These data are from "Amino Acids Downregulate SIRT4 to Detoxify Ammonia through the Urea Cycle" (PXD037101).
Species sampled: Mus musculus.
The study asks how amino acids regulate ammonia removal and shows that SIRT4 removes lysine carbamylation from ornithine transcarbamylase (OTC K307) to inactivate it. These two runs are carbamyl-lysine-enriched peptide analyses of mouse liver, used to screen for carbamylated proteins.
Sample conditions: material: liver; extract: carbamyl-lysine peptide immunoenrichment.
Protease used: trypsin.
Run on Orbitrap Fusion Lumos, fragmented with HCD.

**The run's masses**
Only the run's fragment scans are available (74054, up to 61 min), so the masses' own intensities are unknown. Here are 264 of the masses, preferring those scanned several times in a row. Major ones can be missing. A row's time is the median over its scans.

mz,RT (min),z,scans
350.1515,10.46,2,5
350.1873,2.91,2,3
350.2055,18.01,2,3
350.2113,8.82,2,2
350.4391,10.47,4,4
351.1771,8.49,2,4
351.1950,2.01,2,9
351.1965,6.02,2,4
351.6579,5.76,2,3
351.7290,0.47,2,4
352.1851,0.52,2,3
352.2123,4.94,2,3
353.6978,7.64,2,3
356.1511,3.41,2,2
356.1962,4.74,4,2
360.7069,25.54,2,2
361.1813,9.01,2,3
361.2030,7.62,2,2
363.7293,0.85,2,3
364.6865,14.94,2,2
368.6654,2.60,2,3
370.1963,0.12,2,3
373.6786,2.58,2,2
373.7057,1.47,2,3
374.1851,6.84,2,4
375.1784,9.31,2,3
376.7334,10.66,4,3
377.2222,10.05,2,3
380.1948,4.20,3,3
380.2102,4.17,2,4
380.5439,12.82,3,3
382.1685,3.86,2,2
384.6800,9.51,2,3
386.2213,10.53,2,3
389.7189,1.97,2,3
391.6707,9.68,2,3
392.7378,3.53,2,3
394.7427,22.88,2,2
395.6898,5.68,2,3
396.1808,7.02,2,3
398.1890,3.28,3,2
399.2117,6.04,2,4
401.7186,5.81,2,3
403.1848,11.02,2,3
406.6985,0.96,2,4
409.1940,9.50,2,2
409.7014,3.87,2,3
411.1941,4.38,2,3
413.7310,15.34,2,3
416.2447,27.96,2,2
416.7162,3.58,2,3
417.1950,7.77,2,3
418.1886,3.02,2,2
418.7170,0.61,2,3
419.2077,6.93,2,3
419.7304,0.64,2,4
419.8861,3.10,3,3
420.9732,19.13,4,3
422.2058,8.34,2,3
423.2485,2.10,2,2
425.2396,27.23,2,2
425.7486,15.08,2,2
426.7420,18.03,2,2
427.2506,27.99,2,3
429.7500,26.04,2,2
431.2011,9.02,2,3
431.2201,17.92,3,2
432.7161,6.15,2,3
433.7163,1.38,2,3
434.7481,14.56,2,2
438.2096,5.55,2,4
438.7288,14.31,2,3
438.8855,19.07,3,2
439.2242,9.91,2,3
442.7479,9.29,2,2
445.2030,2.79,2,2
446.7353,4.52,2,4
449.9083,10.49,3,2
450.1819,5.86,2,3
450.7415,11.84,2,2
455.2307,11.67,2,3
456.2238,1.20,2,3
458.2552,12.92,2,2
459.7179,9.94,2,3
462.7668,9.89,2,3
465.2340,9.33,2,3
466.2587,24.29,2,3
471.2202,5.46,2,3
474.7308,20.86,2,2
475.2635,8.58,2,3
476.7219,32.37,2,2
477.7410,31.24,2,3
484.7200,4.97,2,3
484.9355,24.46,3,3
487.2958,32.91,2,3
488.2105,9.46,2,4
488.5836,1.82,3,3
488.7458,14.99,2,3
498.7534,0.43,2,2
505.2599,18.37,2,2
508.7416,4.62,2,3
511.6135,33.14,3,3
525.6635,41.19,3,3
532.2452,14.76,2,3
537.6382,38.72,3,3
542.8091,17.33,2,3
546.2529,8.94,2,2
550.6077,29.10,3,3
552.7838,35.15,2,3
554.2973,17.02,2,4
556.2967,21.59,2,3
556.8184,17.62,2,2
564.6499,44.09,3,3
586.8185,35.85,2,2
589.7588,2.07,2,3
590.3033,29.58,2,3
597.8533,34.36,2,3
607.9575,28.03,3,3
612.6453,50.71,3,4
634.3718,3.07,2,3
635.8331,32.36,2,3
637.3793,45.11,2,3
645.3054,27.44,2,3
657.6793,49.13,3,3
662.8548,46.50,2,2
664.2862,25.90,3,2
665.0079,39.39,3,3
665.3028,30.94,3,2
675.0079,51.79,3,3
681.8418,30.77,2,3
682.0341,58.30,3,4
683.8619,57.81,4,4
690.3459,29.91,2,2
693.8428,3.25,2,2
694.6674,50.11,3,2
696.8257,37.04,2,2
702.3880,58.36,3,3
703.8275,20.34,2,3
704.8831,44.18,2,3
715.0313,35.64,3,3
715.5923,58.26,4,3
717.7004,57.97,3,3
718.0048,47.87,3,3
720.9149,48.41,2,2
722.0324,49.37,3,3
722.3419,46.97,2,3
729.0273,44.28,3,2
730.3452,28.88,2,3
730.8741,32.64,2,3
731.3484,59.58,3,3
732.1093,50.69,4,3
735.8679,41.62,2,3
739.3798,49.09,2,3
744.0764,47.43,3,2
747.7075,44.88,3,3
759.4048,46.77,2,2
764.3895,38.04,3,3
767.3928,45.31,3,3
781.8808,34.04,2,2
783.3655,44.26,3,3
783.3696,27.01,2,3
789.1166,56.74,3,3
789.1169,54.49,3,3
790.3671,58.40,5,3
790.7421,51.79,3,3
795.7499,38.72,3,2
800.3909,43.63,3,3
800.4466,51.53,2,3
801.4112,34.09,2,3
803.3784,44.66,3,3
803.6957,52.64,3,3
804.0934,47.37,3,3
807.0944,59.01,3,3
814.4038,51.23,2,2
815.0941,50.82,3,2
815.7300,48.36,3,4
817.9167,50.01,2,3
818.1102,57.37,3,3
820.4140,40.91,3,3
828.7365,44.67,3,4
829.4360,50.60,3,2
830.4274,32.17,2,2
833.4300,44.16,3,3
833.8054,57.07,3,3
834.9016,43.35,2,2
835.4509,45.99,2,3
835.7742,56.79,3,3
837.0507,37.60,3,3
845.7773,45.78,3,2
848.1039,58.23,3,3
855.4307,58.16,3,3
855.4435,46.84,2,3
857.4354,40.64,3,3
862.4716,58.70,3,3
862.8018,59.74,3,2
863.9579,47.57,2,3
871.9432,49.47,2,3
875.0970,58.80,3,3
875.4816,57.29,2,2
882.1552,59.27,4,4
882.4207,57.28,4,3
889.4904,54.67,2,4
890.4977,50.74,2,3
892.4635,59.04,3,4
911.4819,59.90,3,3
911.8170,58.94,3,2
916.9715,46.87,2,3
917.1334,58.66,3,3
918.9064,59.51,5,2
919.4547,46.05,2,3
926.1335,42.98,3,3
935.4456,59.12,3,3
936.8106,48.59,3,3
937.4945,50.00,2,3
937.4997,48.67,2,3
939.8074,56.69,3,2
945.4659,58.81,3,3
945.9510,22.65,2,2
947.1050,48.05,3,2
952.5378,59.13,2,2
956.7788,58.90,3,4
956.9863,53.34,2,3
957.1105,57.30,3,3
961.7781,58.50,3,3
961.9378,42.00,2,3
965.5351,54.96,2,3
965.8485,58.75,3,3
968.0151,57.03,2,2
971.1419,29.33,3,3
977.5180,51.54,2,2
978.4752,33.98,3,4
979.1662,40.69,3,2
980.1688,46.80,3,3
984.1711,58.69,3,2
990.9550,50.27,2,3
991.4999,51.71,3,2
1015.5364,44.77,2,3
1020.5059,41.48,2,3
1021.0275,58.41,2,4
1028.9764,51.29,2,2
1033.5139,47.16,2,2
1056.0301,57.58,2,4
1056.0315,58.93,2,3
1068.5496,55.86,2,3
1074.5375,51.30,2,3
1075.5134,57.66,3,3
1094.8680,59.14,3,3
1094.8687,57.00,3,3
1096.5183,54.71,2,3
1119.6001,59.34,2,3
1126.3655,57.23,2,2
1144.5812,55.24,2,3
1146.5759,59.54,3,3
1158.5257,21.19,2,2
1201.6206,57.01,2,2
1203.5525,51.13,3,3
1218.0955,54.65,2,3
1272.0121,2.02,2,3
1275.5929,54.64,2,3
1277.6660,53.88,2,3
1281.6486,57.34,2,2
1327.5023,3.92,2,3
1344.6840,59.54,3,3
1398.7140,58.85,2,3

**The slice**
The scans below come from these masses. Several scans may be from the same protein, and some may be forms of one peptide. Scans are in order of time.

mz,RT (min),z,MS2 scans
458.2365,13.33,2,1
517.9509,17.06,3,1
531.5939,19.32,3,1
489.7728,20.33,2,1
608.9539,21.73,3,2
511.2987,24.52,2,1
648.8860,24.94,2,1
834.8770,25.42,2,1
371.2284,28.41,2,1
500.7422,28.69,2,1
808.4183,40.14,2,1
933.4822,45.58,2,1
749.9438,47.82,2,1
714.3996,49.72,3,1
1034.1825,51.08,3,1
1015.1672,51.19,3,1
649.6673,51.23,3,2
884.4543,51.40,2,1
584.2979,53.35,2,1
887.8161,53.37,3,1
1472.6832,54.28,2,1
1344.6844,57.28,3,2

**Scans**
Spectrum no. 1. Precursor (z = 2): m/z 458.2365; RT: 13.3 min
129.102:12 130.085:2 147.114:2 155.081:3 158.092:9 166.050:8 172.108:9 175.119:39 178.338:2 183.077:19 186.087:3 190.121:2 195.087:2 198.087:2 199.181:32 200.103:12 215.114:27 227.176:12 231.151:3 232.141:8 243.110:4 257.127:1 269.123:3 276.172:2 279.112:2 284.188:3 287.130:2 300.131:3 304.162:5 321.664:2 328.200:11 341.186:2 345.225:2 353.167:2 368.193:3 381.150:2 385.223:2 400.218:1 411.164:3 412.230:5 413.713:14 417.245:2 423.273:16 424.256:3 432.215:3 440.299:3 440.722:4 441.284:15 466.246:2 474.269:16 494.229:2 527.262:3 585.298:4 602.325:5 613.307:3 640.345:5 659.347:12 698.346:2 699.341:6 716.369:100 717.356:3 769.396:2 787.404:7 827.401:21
Leading candidate: AQGGQGLER
Conf.: confident, 99%
Other contenders: none
From: Cysteine sulfinic acid decarboxylase (Csad, Q9DBE0)
Assigned peaks: 158.092 y1-NH3 | 172.108 a2 | 175.119 y1 | 183.077 b2-NH3 | 186.087 internal-QG | 200.103 b2 | 243.110 internal-QGG | 257.127 b3 | 300.131 internal-GGQG | 304.162 y2 | 321.664 y6-NH3++ | 400.218 y3-NH3 | 413.713 y8-H2O++ | 417.245 y3 | 474.269 y4 | 585.298 y5-NH3 | 602.325 y5 | 659.347 y6 | 699.341 y7-NH3 | 716.369 y7 | 827.401 y8-NH3

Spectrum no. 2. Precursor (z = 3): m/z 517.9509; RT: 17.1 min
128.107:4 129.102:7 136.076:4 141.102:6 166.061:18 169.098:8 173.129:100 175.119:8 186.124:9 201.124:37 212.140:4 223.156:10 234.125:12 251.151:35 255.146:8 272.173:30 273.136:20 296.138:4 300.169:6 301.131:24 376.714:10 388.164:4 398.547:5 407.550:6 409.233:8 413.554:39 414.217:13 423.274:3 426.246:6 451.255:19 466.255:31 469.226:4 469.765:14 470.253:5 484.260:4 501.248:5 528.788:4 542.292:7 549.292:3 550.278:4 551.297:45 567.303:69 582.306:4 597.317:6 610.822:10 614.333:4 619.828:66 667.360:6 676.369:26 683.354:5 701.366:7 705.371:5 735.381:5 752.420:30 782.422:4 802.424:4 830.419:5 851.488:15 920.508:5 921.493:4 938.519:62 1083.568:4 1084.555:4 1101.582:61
Leading candidate: TVIHYSVK(cam)TGHPR
Conf.: fairly confident, 90%
Other contenders: none
From: Cysteine sulfinic acid decarboxylase (Csad, Q9DBE0)
Assigned peaks: 136.076 imm Y | 173.129 a2 | 175.119 y1 | 201.124 b2 | 223.156 internal-IH-CO | 251.151 internal-IH | 255.146 y2-NH3 | 272.173 y2 | 273.136 internal-HY-CO | 296.138 internal-TGH | 301.131 internal-HY | 376.714 y6++ | 388.164 internal-HYS | 409.233 y3 | 413.554 y10+++ | 414.217 internal-IHY | 426.246 y7++ | 466.255 y4 | 469.765 y8++ | 501.248 internal-IHYS | 542.292 y9-H2O++ | 549.292 y5-H2O | 550.278 y5-NH3 | 551.297 y9++ | 567.303 y5 | 610.822 y10-H2O++ | 614.333 b5 | 619.828 y10++ | 667.360 y11-H2O++ | 676.369 y11++ | 683.354 b6-H2O | 701.366 b6 | 752.420 y6 | 782.422 b7-H2O | 851.488 y7 | 920.508 y8-H2O | 921.493 y8-NH3 | 938.519 y8 | 1083.568 y9-H2O | 1084.555 y9-NH3 | 1101.582 y9

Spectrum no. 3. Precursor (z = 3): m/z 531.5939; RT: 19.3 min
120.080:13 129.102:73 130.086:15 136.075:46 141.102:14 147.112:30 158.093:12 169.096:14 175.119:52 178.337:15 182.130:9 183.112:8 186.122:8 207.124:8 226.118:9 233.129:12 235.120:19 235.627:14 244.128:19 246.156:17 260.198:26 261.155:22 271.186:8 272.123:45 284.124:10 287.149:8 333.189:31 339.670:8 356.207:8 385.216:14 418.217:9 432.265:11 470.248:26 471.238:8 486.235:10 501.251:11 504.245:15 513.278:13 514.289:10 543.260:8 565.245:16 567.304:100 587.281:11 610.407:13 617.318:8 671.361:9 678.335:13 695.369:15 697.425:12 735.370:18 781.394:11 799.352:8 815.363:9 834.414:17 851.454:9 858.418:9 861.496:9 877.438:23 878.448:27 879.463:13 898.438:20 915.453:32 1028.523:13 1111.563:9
Leading candidate: KGTMM(ox)IGYQPHGTR
Conf.: leaning, 75%
Other contenders: KGTM(ox)MIGYQPHGTR, doubtful, 25%
The doubt is over which residue is modified.
From: Cysteine sulfinic acid decarboxylase (Csad, Q9DBE0)
Assigned peaks for the leading candidate: 136.075 imm Y | 158.093 y1-NH3 | 169.096 b2-NH3 | 175.119 y1 | 186.122 b2 | 235.627 y4++ | 333.189 y3 | 339.670 b6++ | 418.217 b4 | 470.248 y4 | 501.251 b5-CH4SO | 565.245 b5 | 567.304 y5 | 678.335 b6 | 695.369 y6 | 834.414 b8-CH4SO | 858.418 y7 | 915.453 y8 | 1028.523 y9 | 1111.563 y10-CH4SO

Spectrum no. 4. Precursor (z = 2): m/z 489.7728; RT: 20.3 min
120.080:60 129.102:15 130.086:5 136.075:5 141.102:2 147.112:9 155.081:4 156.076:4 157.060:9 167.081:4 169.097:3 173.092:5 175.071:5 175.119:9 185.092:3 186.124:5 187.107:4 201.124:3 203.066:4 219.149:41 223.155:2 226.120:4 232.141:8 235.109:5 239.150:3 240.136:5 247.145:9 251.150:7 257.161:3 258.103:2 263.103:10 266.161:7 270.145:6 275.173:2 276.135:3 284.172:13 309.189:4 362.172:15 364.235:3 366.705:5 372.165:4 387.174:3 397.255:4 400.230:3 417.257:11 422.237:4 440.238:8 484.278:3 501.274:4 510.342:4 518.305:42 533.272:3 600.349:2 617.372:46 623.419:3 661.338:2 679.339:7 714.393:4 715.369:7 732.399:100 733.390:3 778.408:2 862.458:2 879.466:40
Leading candidate: VFDVTK(cam)GR
Conf.: fairly confident, 90%
Other contenders: none
From: Membrane-associated progesterone receptor component 1 (Pgrmc1, O55022)
Assigned peaks: 120.080 imm F | 175.119 y1 | 201.124 internal-VT | 219.149 a2 | 232.141 y2 | 235.109 internal-FD-CO | 247.145 b2 | 263.103 internal-FD | 309.189 y5++ | 362.172 b3 | 366.705 y6++ | 400.230 y3-NH3 | 417.257 y3 | 440.238 y7++ | 501.274 y4-NH3 | 518.305 y4 | 600.349 y5-NH3 | 617.372 y5 | 714.393 y6-H2O | 715.369 y6-NH3 | 732.399 y6 | 879.466 y7

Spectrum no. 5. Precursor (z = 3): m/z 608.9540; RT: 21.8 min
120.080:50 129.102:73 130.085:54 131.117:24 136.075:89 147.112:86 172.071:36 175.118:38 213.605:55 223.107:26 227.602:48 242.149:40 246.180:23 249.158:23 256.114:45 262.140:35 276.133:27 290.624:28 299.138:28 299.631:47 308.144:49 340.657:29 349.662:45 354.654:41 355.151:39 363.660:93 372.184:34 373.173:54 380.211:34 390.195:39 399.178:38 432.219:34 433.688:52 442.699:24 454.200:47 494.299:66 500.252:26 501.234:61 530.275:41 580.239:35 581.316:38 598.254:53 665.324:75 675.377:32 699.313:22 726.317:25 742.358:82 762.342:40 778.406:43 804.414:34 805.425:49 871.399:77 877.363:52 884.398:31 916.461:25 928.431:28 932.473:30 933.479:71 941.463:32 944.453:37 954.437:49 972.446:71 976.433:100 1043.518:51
Leading candidate: RC(cam)HGSQASYLFQQDK
Conf.: confident, 99%
Other contenders: none
From: Cysteine sulfinic acid decarboxylase (Csad, Q9DBE0)
Assigned peaks: 120.080 imm F | 129.102 y1-H2O | 130.085 y1-NH3 | 136.075 imm Y | 147.112 y1 | 227.602 b3++ | 256.114 b4++ | 262.140 y2 | 276.133 internal-FQ | 290.624 b5-H2O++ | 299.631 b5++ | 354.654 b6-H2O++ | 355.151 b6-NH3++ | 363.660 b6++ | 372.184 y3-H2O | 373.173 y3-NH3 | 390.195 y3 | 399.178 b7++ | 433.688 b8-H2O++ | 442.699 b8++ | 454.200 b3 | 500.252 y4-H2O | 501.234 y4-NH3 | 580.239 b5-H2O | 598.254 b5 | 665.324 y5 | 726.317 b6 | 778.406 y6 | 941.463 y7

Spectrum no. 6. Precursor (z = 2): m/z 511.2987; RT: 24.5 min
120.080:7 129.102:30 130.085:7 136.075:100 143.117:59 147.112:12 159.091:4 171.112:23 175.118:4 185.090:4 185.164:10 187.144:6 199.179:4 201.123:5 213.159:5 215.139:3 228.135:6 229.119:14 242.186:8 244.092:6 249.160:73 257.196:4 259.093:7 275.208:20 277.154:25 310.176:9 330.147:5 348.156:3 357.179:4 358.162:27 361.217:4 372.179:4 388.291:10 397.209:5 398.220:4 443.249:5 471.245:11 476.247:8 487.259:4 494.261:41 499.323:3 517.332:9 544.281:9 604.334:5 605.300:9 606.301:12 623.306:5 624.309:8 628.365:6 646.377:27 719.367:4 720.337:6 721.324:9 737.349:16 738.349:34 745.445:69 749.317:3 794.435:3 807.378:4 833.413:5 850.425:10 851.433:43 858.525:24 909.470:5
Leading candidate: YLVEEIKK
Conf.: confident, 99%
Other contenders: none
From: Cysteine sulfinic acid decarboxylase (Csad, Q9DBE0)
Assigned peaks: 129.102 y1-H2O | 130.085 y1-NH3 | 136.075 imm Y | 147.112 y1 | 185.164 internal-LV-CO | 201.123 internal-VE-CO | 213.159 internal-LV | 229.119 internal-VE | 242.186 internal-IK | 249.160 a2 | 257.196 y2-H2O | 259.093 internal-EE | 275.208 y2 | 277.154 b2 | 358.162 internal-VEE | 372.179 internal-EEI | 388.291 y3 | 471.245 internal-LVEE | 487.259 b4-H2O | 499.323 y4-H2O | 517.332 y4 | 628.365 y5-H2O | 646.377 y5 | 745.445 y6 | 858.525 y7
Further peaks fit a co-eluting peptide: AVINEPSYK (2+, m/z 510.77): 171.112 b2 | 310.176 y2 | 397.209 y3 | 494.261 y4 | 623.306 y5 | 737.349 y6 | 850.425 y7

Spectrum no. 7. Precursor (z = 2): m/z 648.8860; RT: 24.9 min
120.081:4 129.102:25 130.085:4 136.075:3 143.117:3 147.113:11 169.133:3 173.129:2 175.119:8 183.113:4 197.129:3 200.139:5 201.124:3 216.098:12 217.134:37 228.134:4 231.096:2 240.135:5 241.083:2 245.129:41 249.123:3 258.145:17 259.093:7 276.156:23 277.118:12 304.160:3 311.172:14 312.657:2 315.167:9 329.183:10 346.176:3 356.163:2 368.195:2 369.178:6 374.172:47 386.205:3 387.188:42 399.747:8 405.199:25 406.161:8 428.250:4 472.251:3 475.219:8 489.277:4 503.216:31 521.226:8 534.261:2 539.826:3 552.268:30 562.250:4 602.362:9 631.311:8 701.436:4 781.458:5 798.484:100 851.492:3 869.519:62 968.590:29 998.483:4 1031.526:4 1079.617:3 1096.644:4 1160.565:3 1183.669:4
Leading candidate: LSQVAPVLK(cam)ER
Conf.: leaning, 75%
Other contenders: none
From: Cysteine sulfinic acid decarboxylase (Csad, Q9DBE0), if the peptide is right
Assigned peaks: 173.129 a2 | 175.119 y1 | 183.113 b2-H2O | 201.124 b2 | 304.160 y2 | 311.172 b3-H2O | 315.167 internal-SQV | 329.183 b3 | 386.205 internal-SQVA | 399.747 y6++ | 428.250 b4 | 472.251 y3-NH3 | 489.277 y3 | 539.826 y9-H2O++ | 602.362 y4 | 701.436 y5 | 781.458 y6-NH3 | 798.484 y6 | 869.519 y7 | 968.590 y8 | 1079.617 y9-NH3 | 1096.644 y9 | 1183.669 y10

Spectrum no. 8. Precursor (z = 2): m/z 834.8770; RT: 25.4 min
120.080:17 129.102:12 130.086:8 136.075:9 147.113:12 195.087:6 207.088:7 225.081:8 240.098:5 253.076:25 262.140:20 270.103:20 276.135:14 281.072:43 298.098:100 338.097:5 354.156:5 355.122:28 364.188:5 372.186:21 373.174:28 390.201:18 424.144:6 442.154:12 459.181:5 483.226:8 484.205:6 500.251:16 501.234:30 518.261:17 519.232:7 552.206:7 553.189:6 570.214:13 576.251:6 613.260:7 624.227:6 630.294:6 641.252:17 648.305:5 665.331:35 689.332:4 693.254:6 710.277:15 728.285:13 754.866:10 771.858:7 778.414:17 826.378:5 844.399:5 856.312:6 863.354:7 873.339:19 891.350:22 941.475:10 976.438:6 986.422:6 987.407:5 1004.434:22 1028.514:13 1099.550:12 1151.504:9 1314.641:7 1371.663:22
Relative to scan 5, this peptide measures about 156.10 Da lighter. Shared peaks include scan 5's y1, y2, y3, y5, y6 and y7. Shifted by that mass: that scan's b3 to 298.098 (b2 here), b5 to 442.154 (b4 here), b6 to 570.214 (b5 here).
Leading candidate: C(cam)HGSQASYLFQQDK
Conf.: confident, 99%
Other contenders: none
From: Cysteine sulfinic acid decarboxylase (Csad, Q9DBE0)
Assigned peaks: 120.080 imm F | 129.102 y1-H2O | 130.086 y1-NH3 | 136.075 imm Y | 147.113 y1 | 195.087 internal-HG | 262.140 y2 | 270.103 a2 | 276.135 internal-FQ | 298.098 b2 | 355.122 b3 | 364.188 internal-SYL | 372.186 y3-H2O | 373.174 y3-NH3 | 390.201 y3 | 424.144 b4-H2O | 442.154 b4 | 500.251 y4-H2O | 501.234 y4-NH3 | 518.261 y4 | 552.206 b5-H2O | 553.189 b5-NH3 | 570.214 b5 | 576.251 b10++ | 613.260 a6 | 624.227 b6-NH3 | 641.252 b6 | 648.305 y5-NH3 | 665.331 y5 | 710.277 b7-H2O | 728.285 b7 | 754.866 y13++ | 778.414 y6 | 863.354 a8 | 873.339 b8-H2O | 891.350 b8 | 941.475 y7 | 976.438 a9 | 986.422 b9-H2O | 987.407 b9-NH3 | 1004.434 b9 | 1028.514 y8 | 1099.550 y9 | 1151.504 b10 | 1314.641 y11 | 1371.663 y12

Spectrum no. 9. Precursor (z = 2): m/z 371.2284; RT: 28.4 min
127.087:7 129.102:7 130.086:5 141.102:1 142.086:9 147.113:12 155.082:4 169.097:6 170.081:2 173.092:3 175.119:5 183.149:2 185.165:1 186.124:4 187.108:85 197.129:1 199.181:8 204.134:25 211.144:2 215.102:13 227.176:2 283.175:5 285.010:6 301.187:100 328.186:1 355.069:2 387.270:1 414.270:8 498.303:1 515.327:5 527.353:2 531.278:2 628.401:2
Leading candidate: DVLIPGK
Conf.: fairly confident, 95%
Other contenders: none
From: Endoplasmic reticulum resident protein 44 (Erp44, Q9D1Q6)
Assigned peaks: 127.087 internal-PG-CO | 129.102 y1-H2O | 130.086 y1-NH3 | 147.113 y1 | 155.082 internal-PG | 183.149 internal-IP-CO | 186.124 y2-H2O | 187.108 a2 | 199.181 internal-LI-CO | 204.134 y2 | 211.144 internal-IP | 215.102 b2 | 227.176 internal-LI | 283.175 y3-H2O | 301.187 y3 | 328.186 b3 | 414.270 y4 | 527.353 y5

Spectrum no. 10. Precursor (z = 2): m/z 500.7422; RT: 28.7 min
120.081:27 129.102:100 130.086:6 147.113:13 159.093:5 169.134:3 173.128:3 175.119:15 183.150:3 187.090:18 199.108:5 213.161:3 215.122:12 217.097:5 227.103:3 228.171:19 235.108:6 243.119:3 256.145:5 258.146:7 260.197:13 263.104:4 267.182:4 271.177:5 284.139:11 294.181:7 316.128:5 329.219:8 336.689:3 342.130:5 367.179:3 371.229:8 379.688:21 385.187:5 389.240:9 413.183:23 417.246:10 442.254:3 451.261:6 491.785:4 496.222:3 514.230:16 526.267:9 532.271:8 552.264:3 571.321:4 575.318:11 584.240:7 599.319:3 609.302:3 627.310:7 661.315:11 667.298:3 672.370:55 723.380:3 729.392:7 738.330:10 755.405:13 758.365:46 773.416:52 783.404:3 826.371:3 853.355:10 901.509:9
Leading candidate: none found

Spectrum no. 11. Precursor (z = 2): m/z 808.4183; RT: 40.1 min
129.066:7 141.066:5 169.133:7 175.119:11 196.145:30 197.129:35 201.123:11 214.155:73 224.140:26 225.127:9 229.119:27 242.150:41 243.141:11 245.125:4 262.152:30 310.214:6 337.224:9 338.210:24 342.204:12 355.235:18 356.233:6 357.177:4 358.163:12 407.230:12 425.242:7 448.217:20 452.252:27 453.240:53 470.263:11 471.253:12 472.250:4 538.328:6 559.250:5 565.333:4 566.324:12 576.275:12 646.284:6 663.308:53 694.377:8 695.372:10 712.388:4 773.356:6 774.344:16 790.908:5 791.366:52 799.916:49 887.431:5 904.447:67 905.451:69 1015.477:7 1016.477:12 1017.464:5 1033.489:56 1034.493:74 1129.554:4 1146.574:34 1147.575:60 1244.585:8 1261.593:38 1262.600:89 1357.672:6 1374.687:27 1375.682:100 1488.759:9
Leading candidate: QLLDLELQSQGESR
Conf.: confident, 99%
Other contenders: none
From: Cysteine sulfinic acid decarboxylase (Csad, Q9DBE0)
Assigned peaks: 175.119 y1 | 201.123 internal-LD-CO | 214.155 a2 | 224.140 b2-H2O | 225.127 b2-NH3 | 229.119 internal-LD | 242.150 b2 | 245.125 y2-NH3 | 262.152 y2 | 337.224 b3-H2O | 338.210 b3-NH3 | 342.204 internal-LLD | 355.235 b3 | 358.163 internal-DLE | 448.217 y4 | 452.252 b4-H2O | 453.240 b4-NH3 | 470.263 b4 | 559.250 y5-NH3 | 565.333 b5-H2O | 566.324 b5-NH3 | 576.275 y5 | 646.284 y6-NH3 | 663.308 y6 | 694.377 b6-H2O | 712.388 b6 | 773.356 y7-H2O | 774.344 y7-NH3 | 791.366 y7 | 799.916 precursor-NH3++ | 887.431 y8-NH3 | 904.447 y8 | 905.451 y8 13C | 1015.477 y9-H2O | 1016.477 y9-NH3 | 1033.489 y9 | 1129.554 y10-NH3 | 1146.574 y10 | 1244.585 y11-NH3 | 1261.593 y11 | 1357.672 y12-NH3 | 1374.687 y12

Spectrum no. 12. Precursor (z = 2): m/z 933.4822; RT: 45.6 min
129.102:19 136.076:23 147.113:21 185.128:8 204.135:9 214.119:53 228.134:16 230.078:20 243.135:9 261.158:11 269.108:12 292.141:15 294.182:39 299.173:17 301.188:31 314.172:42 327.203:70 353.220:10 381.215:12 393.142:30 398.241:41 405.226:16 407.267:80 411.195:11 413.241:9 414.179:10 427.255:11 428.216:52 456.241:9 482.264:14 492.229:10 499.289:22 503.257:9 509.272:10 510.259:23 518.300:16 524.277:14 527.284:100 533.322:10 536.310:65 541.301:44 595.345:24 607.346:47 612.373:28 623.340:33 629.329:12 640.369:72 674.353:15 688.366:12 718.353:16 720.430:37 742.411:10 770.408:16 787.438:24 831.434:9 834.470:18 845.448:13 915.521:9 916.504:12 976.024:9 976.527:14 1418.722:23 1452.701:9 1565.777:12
Relative to scan 9, the neutral mass is about 1124.51 Da heavier. Recurring here: that scan's y1, y2 and y3. Moved by the same mass: scan 9's b3 to 1452.701 (b12 here).
Leading candidate: HMYVFGDFKDVLIPGK
Conf.: fairly confident, 90%
Other contenders: none
From: Endoplasmic reticulum resident protein 44 (Erp44, Q9D1Q6)
Assigned peaks: 129.102 y1-H2O | 136.076 imm Y | 147.113 y1 | 204.135 y2 | 269.108 b2 | 301.188 y3 | 1452.701 b12 | 1565.777 b13

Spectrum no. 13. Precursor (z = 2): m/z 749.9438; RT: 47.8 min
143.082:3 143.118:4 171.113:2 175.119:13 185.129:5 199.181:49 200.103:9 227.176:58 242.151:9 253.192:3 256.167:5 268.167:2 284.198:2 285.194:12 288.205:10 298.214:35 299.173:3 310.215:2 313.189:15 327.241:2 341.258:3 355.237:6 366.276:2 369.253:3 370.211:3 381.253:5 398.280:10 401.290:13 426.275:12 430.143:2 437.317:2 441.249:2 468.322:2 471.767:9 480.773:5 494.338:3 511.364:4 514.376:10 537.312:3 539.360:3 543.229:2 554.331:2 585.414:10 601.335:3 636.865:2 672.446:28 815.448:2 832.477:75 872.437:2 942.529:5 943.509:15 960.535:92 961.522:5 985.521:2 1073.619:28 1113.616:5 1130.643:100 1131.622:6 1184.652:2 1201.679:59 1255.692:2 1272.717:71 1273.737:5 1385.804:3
Leading candidate: LLAAGLQC(cam)SALLLR
Conf.: confident, 99%
Other contenders: none
From: Cysteine sulfinic acid decarboxylase (Csad, Q9DBE0)
Assigned peaks: 143.082 internal-AA | 143.118 internal-GL-CO | 171.113 internal-GL | 175.119 y1 | 185.129 internal-LA | 199.181 a2 | 200.103 internal-AAG | 227.176 b2 | 242.151 internal-LQ | 256.167 internal-LAA | 288.205 y2 | 298.214 b3 | 299.173 internal-GLQ | 313.189 internal-LAAG | 341.258 a4 | 369.253 b4 | 370.211 internal-AGLQ | 398.280 a5 | 401.290 y3 | 426.275 b5 | 471.767 y8-H2O++ | 480.773 y8++ | 511.364 a6 | 514.376 y4 | 537.312 y9++ | 539.360 b6 | 585.414 y5 | 636.865 y12++ | 672.446 y6 | 815.448 y7-NH3 | 832.477 y7 | 942.529 y8-H2O | 943.509 y8-NH3 | 960.535 y8 | 985.521 b10 | 1073.619 y9 | 1113.616 y10-NH3 | 1130.643 y10 | 1184.652 y11-NH3 | 1201.679 y11 | 1255.692 y12-NH3 | 1272.717 y12 | 1385.804 y13

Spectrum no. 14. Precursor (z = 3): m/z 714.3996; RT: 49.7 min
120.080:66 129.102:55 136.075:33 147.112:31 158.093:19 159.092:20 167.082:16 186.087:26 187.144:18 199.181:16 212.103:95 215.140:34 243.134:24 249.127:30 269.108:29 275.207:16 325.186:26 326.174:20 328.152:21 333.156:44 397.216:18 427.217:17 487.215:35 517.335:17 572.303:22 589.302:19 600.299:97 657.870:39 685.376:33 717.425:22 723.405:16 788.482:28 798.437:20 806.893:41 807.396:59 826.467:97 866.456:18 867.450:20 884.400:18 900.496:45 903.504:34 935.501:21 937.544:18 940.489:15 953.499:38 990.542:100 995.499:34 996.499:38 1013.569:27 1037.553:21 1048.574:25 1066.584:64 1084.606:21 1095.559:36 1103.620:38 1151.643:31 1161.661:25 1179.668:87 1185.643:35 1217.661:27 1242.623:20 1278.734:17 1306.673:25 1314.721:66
Leading candidate: HMFALLLPNISDASIELKK with an M+1 precursor
Conf.: confident, 99%
Other contenders: none
From: GTP-binding protein (Ifi47, Q61635)
Assigned peaks: 120.080 imm F | 129.102 y1-H2O | 147.112 y1 | 269.108 b2 | 275.207 y2 | 325.186 internal-LPN | 487.215 b4 | 517.335 y4 | 572.303 a5 | 600.299 b5 | 657.870 y12++ | 788.482 y7 | 826.467 b7 | 903.504 y8 | 990.542 y9 | 1037.553 b9 | 1103.620 y10 | 1217.661 y11 | 1314.721 y12

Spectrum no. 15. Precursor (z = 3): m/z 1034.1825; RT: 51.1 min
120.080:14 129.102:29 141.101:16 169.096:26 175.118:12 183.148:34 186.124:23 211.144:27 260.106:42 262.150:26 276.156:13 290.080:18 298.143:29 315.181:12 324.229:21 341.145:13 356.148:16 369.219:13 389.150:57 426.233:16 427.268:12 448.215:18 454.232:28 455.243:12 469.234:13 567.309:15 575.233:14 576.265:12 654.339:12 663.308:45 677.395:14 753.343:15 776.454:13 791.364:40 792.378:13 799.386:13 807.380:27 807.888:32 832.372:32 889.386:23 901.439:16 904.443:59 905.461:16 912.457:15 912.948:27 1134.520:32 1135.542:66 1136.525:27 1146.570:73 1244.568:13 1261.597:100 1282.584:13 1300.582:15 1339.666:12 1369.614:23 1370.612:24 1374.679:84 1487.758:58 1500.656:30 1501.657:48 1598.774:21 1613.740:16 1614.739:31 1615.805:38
Leading candidate: no reliable match

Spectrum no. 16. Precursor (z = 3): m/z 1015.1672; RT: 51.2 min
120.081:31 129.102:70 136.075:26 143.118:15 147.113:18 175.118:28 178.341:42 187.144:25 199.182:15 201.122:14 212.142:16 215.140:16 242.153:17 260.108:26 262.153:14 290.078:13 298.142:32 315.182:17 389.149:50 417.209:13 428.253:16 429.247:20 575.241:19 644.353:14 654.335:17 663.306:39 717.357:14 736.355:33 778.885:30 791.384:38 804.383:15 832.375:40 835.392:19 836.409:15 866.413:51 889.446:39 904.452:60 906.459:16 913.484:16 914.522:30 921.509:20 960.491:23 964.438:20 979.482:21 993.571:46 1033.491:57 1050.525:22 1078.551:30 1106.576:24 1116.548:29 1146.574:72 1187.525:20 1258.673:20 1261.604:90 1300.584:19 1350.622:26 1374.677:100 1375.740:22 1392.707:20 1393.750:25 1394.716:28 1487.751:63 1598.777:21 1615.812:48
Against scan 11, this peptide measures about 1427.66 Da heavier. Shared peaks include that scan's y1, y2, y6, y8, y9, y10, y11 and y12.
Leading candidate: VC(cam)EWKEPEELKQLLDLELQSQGESR
Conf.: fairly confident, 90%
Other contenders: none
From: Cysteine sulfinic acid decarboxylase (Csad, Q9DBE0)
Assigned peaks: 175.118 y1 | 260.108 b2 | 262.153 y2 | 315.182 internal-WK | 389.149 b3 | 663.306 y6 | 778.885 b12++ | 832.375 b6 | 904.452 y8 | 1033.491 y9 | 1106.576 y19++ | 1146.574 y10 | 1187.525 b9 | 1261.604 y11 | 1300.584 b10 | 1374.677 y12 | 1392.707 y23++ | 1487.751 y13 | 1598.777 y14-NH3 | 1615.812 y14

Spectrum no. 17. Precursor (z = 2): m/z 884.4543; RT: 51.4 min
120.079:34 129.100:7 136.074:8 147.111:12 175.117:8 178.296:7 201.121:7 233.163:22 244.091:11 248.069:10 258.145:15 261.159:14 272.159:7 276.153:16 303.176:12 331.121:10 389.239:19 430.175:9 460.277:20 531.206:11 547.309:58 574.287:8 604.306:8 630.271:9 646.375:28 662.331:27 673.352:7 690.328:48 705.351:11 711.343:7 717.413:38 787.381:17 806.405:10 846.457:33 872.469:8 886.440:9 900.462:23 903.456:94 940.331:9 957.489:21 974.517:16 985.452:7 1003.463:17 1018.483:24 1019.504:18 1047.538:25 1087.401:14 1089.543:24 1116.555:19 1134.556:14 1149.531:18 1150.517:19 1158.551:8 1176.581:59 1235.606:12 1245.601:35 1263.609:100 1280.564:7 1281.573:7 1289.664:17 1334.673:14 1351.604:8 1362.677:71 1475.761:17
Leading candidate: IDSYLREIEGSFPNK
Conf.: fairly confident, 85%
Other contenders: none
From: Dynein axonemal heavy chain 2 (Dnah2, P0C6F1)
Assigned peaks: 120.079 imm F | 129.100 y1-H2O | 136.074 imm Y | 147.111 y1 | 201.121 a2 | 261.159 y2 | 574.287 b5-H2O | 1003.463 y9-NH3 | 1158.551 b10-H2O | 1176.581 b10 | 1235.606 a11 | 1245.601 b11-H2O | 1263.609 b11 | 1289.664 y11

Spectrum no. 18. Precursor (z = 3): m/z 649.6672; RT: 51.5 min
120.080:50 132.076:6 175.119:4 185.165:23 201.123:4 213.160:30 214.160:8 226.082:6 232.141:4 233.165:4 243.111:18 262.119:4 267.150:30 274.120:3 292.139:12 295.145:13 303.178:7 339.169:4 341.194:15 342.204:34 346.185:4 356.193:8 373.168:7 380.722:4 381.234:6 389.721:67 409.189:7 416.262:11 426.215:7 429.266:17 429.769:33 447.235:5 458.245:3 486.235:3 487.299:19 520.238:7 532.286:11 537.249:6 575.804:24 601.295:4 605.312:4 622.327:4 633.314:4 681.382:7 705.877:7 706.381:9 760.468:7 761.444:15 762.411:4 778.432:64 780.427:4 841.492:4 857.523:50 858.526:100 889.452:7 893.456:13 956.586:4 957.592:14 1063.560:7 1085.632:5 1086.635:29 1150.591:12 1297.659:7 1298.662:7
Leading candidate: FFNQLFSGLDPH(cam)ALAGR
Conf.: fairly confident, 90%
Other contenders: none
From: Cysteine sulfinic acid decarboxylase (Csad, Q9DBE0)
Assigned peaks: 120.080 imm F | 175.119 y1 | 232.141 y2 | 243.111 internal-NQ | 262.119 internal-FN | 267.150 a2 | 292.139 internal-PH(cam) | 295.145 b2 | 303.178 y3 | 341.194 y6++ | 356.193 internal-NQL | 389.721 y7++ | 409.189 b3 | 416.262 y4 | 447.235 y8++ | 487.299 y5 | 532.286 y10++ | 537.249 b4 | 575.804 y11++ | 633.314 b5-NH3 | 681.382 y6 | 705.877 y13++ | 706.381 y13++ 13C | 778.432 y7 | 893.456 y8 | 1063.560 y10 | 1150.591 y11 | 1297.659 y12 | 1298.662 y12 13C

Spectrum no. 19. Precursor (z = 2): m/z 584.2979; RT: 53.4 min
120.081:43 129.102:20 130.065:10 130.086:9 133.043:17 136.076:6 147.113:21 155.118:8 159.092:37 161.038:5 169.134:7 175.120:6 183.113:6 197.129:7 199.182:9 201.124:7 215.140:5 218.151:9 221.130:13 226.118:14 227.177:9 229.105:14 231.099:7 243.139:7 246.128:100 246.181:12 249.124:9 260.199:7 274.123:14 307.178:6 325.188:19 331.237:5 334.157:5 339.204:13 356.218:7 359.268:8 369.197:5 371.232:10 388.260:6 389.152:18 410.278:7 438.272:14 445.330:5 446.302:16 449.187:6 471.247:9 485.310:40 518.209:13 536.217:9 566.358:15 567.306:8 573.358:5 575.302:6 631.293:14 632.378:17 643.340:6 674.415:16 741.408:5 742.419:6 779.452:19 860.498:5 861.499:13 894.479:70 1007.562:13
Leading candidate: C(cam)LDFWSLVK
Conf.: confident, 99%
Other contenders: none
From: GTP-binding protein (Ifi47, Q61635)
Assigned peaks: 120.081 imm F | 129.102 y1-H2O | 130.086 y1-NH3 | 133.043 a1 | 147.113 y1 | 159.092 imm W | 183.113 internal-SL-H2O | 201.124 internal-SL | 215.140 y4-NH3++ | 246.128 a2 | 246.181 y2 | 274.123 b2 | 334.157 internal-FW | 359.268 y3 | 389.152 b3 | 446.302 y4 | 449.187 internal-DFW | 518.209 b4-H2O | 536.217 b4 | 575.302 precursor-H2O++ | 632.378 y5 | 779.452 y6 | 894.479 y7 | 1007.562 y8

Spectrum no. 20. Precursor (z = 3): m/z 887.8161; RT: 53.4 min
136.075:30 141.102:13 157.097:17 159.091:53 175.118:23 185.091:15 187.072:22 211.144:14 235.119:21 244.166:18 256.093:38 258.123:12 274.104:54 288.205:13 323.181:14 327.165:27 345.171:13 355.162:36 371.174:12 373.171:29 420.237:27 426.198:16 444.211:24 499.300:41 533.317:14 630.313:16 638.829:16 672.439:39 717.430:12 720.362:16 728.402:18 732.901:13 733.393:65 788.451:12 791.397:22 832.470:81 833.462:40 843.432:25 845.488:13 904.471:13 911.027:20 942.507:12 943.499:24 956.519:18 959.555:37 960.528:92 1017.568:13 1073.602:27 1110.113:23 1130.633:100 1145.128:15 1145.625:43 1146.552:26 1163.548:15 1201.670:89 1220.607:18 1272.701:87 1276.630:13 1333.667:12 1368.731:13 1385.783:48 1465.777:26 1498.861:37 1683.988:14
Against scan 13, the neutral mass is about 1162.55 Da heavier. Recurring here: scan 13's y6, y7, y8, y9, y10, y11, y12 and y13.
Leading candidate: ADSVAWNPHK(cam)LLAAGLQC(cam)SALLLR
Conf.: fairly confident, 85%
Other contenders: none
From: Cysteine sulfinic acid decarboxylase (Csad, Q9DBE0)
Assigned peaks: 159.091 imm W | 175.118 y1 | 187.072 b2 | 235.119 internal-PH | 256.093 b3-H2O | 258.123 internal-AW | 274.104 b3 | 288.205 y2 | 323.181 internal-HK(cam) | 355.162 b4-H2O | 373.171 b4 | 420.237 internal-PHK(cam) | 426.198 b5-H2O | 444.211 b5 | 533.317 internal-PHK(cam)L | 630.313 b11-NH3++ | 638.829 b11++ | 672.439 y6 | 832.470 y7 | 911.027 y16++ | 942.507 y8-H2O | 943.499 y8-NH3 | 959.555 y17++ | 960.528 y8 | 1073.602 y9 | 1130.633 y10 | 1145.128 y20++ | 1146.552 b10-NH3 | 1163.548 b10 | 1201.670 y11 | 1272.701 y12 | 1276.630 b11 | 1385.783 y13 | 1498.861 y14 | 1683.988 y15

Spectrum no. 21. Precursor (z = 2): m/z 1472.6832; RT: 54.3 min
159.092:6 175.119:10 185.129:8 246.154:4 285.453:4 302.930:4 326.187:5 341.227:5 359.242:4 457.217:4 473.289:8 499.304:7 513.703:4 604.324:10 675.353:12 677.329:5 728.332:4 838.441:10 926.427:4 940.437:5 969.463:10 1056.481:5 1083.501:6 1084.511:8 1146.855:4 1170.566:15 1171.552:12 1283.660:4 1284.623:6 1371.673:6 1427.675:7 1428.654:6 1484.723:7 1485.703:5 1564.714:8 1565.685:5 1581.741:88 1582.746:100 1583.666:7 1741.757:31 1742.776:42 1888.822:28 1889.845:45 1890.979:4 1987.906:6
Leading candidate: ALVGWNSGDGVFC(cam)PGGSISNMYAMNLAR
Conf.: confident, 99%
Other contenders: none
From: Cysteine sulfinic acid decarboxylase (Csad, Q9DBE0)
Assigned peaks: 159.092 imm W | 175.119 y1 | 185.129 b2 | 246.154 y2 | 341.227 y3-H2O | 359.242 y3 | 457.217 internal-VGWN | 473.289 y4 | 604.324 y5 | 675.353 y6 | 969.463 y8 | 1083.501 y9 | 1084.511 y9 13C | 1427.675 y13 | 1428.654 y27-NH3++ | 1484.723 y14 | 1564.714 y15-NH3 | 1581.741 y15 | 1582.746 y15 13C | 1741.757 y16 | 1888.822 y17 | 1987.906 y18

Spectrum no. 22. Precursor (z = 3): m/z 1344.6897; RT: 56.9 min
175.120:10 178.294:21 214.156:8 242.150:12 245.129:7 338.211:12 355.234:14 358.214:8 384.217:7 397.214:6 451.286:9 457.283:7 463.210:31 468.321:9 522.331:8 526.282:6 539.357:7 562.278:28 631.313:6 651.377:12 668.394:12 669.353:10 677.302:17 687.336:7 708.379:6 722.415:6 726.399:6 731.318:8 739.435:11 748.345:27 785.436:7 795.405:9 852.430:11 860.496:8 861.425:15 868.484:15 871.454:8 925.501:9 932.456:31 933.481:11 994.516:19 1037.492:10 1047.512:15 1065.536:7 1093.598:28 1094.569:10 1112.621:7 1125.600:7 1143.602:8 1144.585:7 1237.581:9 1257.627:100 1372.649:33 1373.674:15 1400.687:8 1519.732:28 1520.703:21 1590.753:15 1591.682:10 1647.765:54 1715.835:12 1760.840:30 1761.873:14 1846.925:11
Leading candidate: QIILAEAEGSVPFLVSATSGTTVLGAFDPLDAIADVC(cam)QR
Conf.: confident, 99%
Other contenders: none
From: Cysteine sulfinic acid decarboxylase (Csad, Q9DBE0)
Assigned peaks: 175.120 y1 | 214.156 a2 | 242.150 b2 | 245.129 internal-PF | 338.211 b3-NH3 | 355.234 b3 | 358.214 internal-PFL | 451.286 b4-NH3 | 457.283 internal-VPFL | 463.210 y3 | 468.321 b4 | 522.331 b5-NH3 | 539.357 b5 | 562.278 y4 | 651.377 b6-NH3 | 668.394 b6 | 677.302 y5 | 722.415 b7-NH3 | 731.318 y6-NH3 | 739.435 b7 | 748.345 y6 | 861.425 y7 | 868.484 b8 | 925.501 b9 | 932.456 y8 | 994.516 b10-H2O | 1093.598 b11-H2O | 1094.569 b11-NH3 | 1257.627 y11 | 1372.649 y12 | 1519.732 y13 | 1590.753 y14 | 1647.765 y15 | 1760.840 y16

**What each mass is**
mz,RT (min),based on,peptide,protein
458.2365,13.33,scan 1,AQGGQGLER,Csad
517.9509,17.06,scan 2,TVIHYSVK(cam)TGHPR,Csad
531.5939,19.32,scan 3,KGTMM(ox)IGYQPHGTR (site uncertain),Csad
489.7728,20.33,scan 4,VFDVTK(cam)GR,Pgrmc1
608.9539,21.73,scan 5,RC(cam)HGSQASYLFQQDK,Csad
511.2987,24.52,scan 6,YLVEEIKK,Csad
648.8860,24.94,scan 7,LSQVAPVLK(cam)ER (uncertain),"Csad, if the peptide is right"
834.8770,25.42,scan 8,C(cam)HGSQASYLFQQDK,Csad
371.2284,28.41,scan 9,DVLIPGK,Erp44
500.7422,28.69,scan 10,unknown,-
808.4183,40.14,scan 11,QLLDLELQSQGESR,Csad
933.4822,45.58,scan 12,HMYVFGDFKDVLIPGK,Erp44
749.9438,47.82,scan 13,LLAAGLQC(cam)SALLLR,Csad
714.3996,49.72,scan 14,HMFALLLPNISDASIELKK with an M+1 precursor,Ifi47
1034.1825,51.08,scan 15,unknown,-
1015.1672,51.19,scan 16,VC(cam)EWKEPEELKQLLDLELQSQGESR,Csad
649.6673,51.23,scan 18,FFNQLFSGLDPH(cam)ALAGR,Csad
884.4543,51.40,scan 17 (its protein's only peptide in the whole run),IDSYLREIEGSFPNK,Dnah2 (rests on one peptide)
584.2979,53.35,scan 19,C(cam)LDFWSLVK,Ifi47
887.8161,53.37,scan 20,ADSVAWNPHK(cam)LLAAGLQC(cam)SALLLR,Csad
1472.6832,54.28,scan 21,ALVGWNSGDGVFC(cam)PGGSISNMYAMNLAR,Csad
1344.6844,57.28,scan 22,QIILAEAEGSVPFLVSATSGTTVLGAFDPLDAIADVC(cam)QR,Csad

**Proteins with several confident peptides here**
- Scans 1, 2, 3, 5, 6, 8, 11, 13, 16, 18, 20, 21 and 22: 13 peptides of Cysteine sulfinic acid decarboxylase (Csad, Q9DBE0). These scans cover residues 43-67, 76-105, 137-164, 227-265, 296-319, 327-341, 371-379, 390-397 and 448-461 of its 493 residues. Scan 7 may belong here too.
- Scans 9 and 12: 2 peptides of Endoplasmic reticulum resident protein 44 (Erp44, Q9D1Q6). These scans cover residues 328-343 of its 406 residues.
- Scans 14 and 19: 2 peptides of GTP-binding protein (Ifi47, Q61635). These scans cover residues 262-280 and 352-360 of its 420 residues.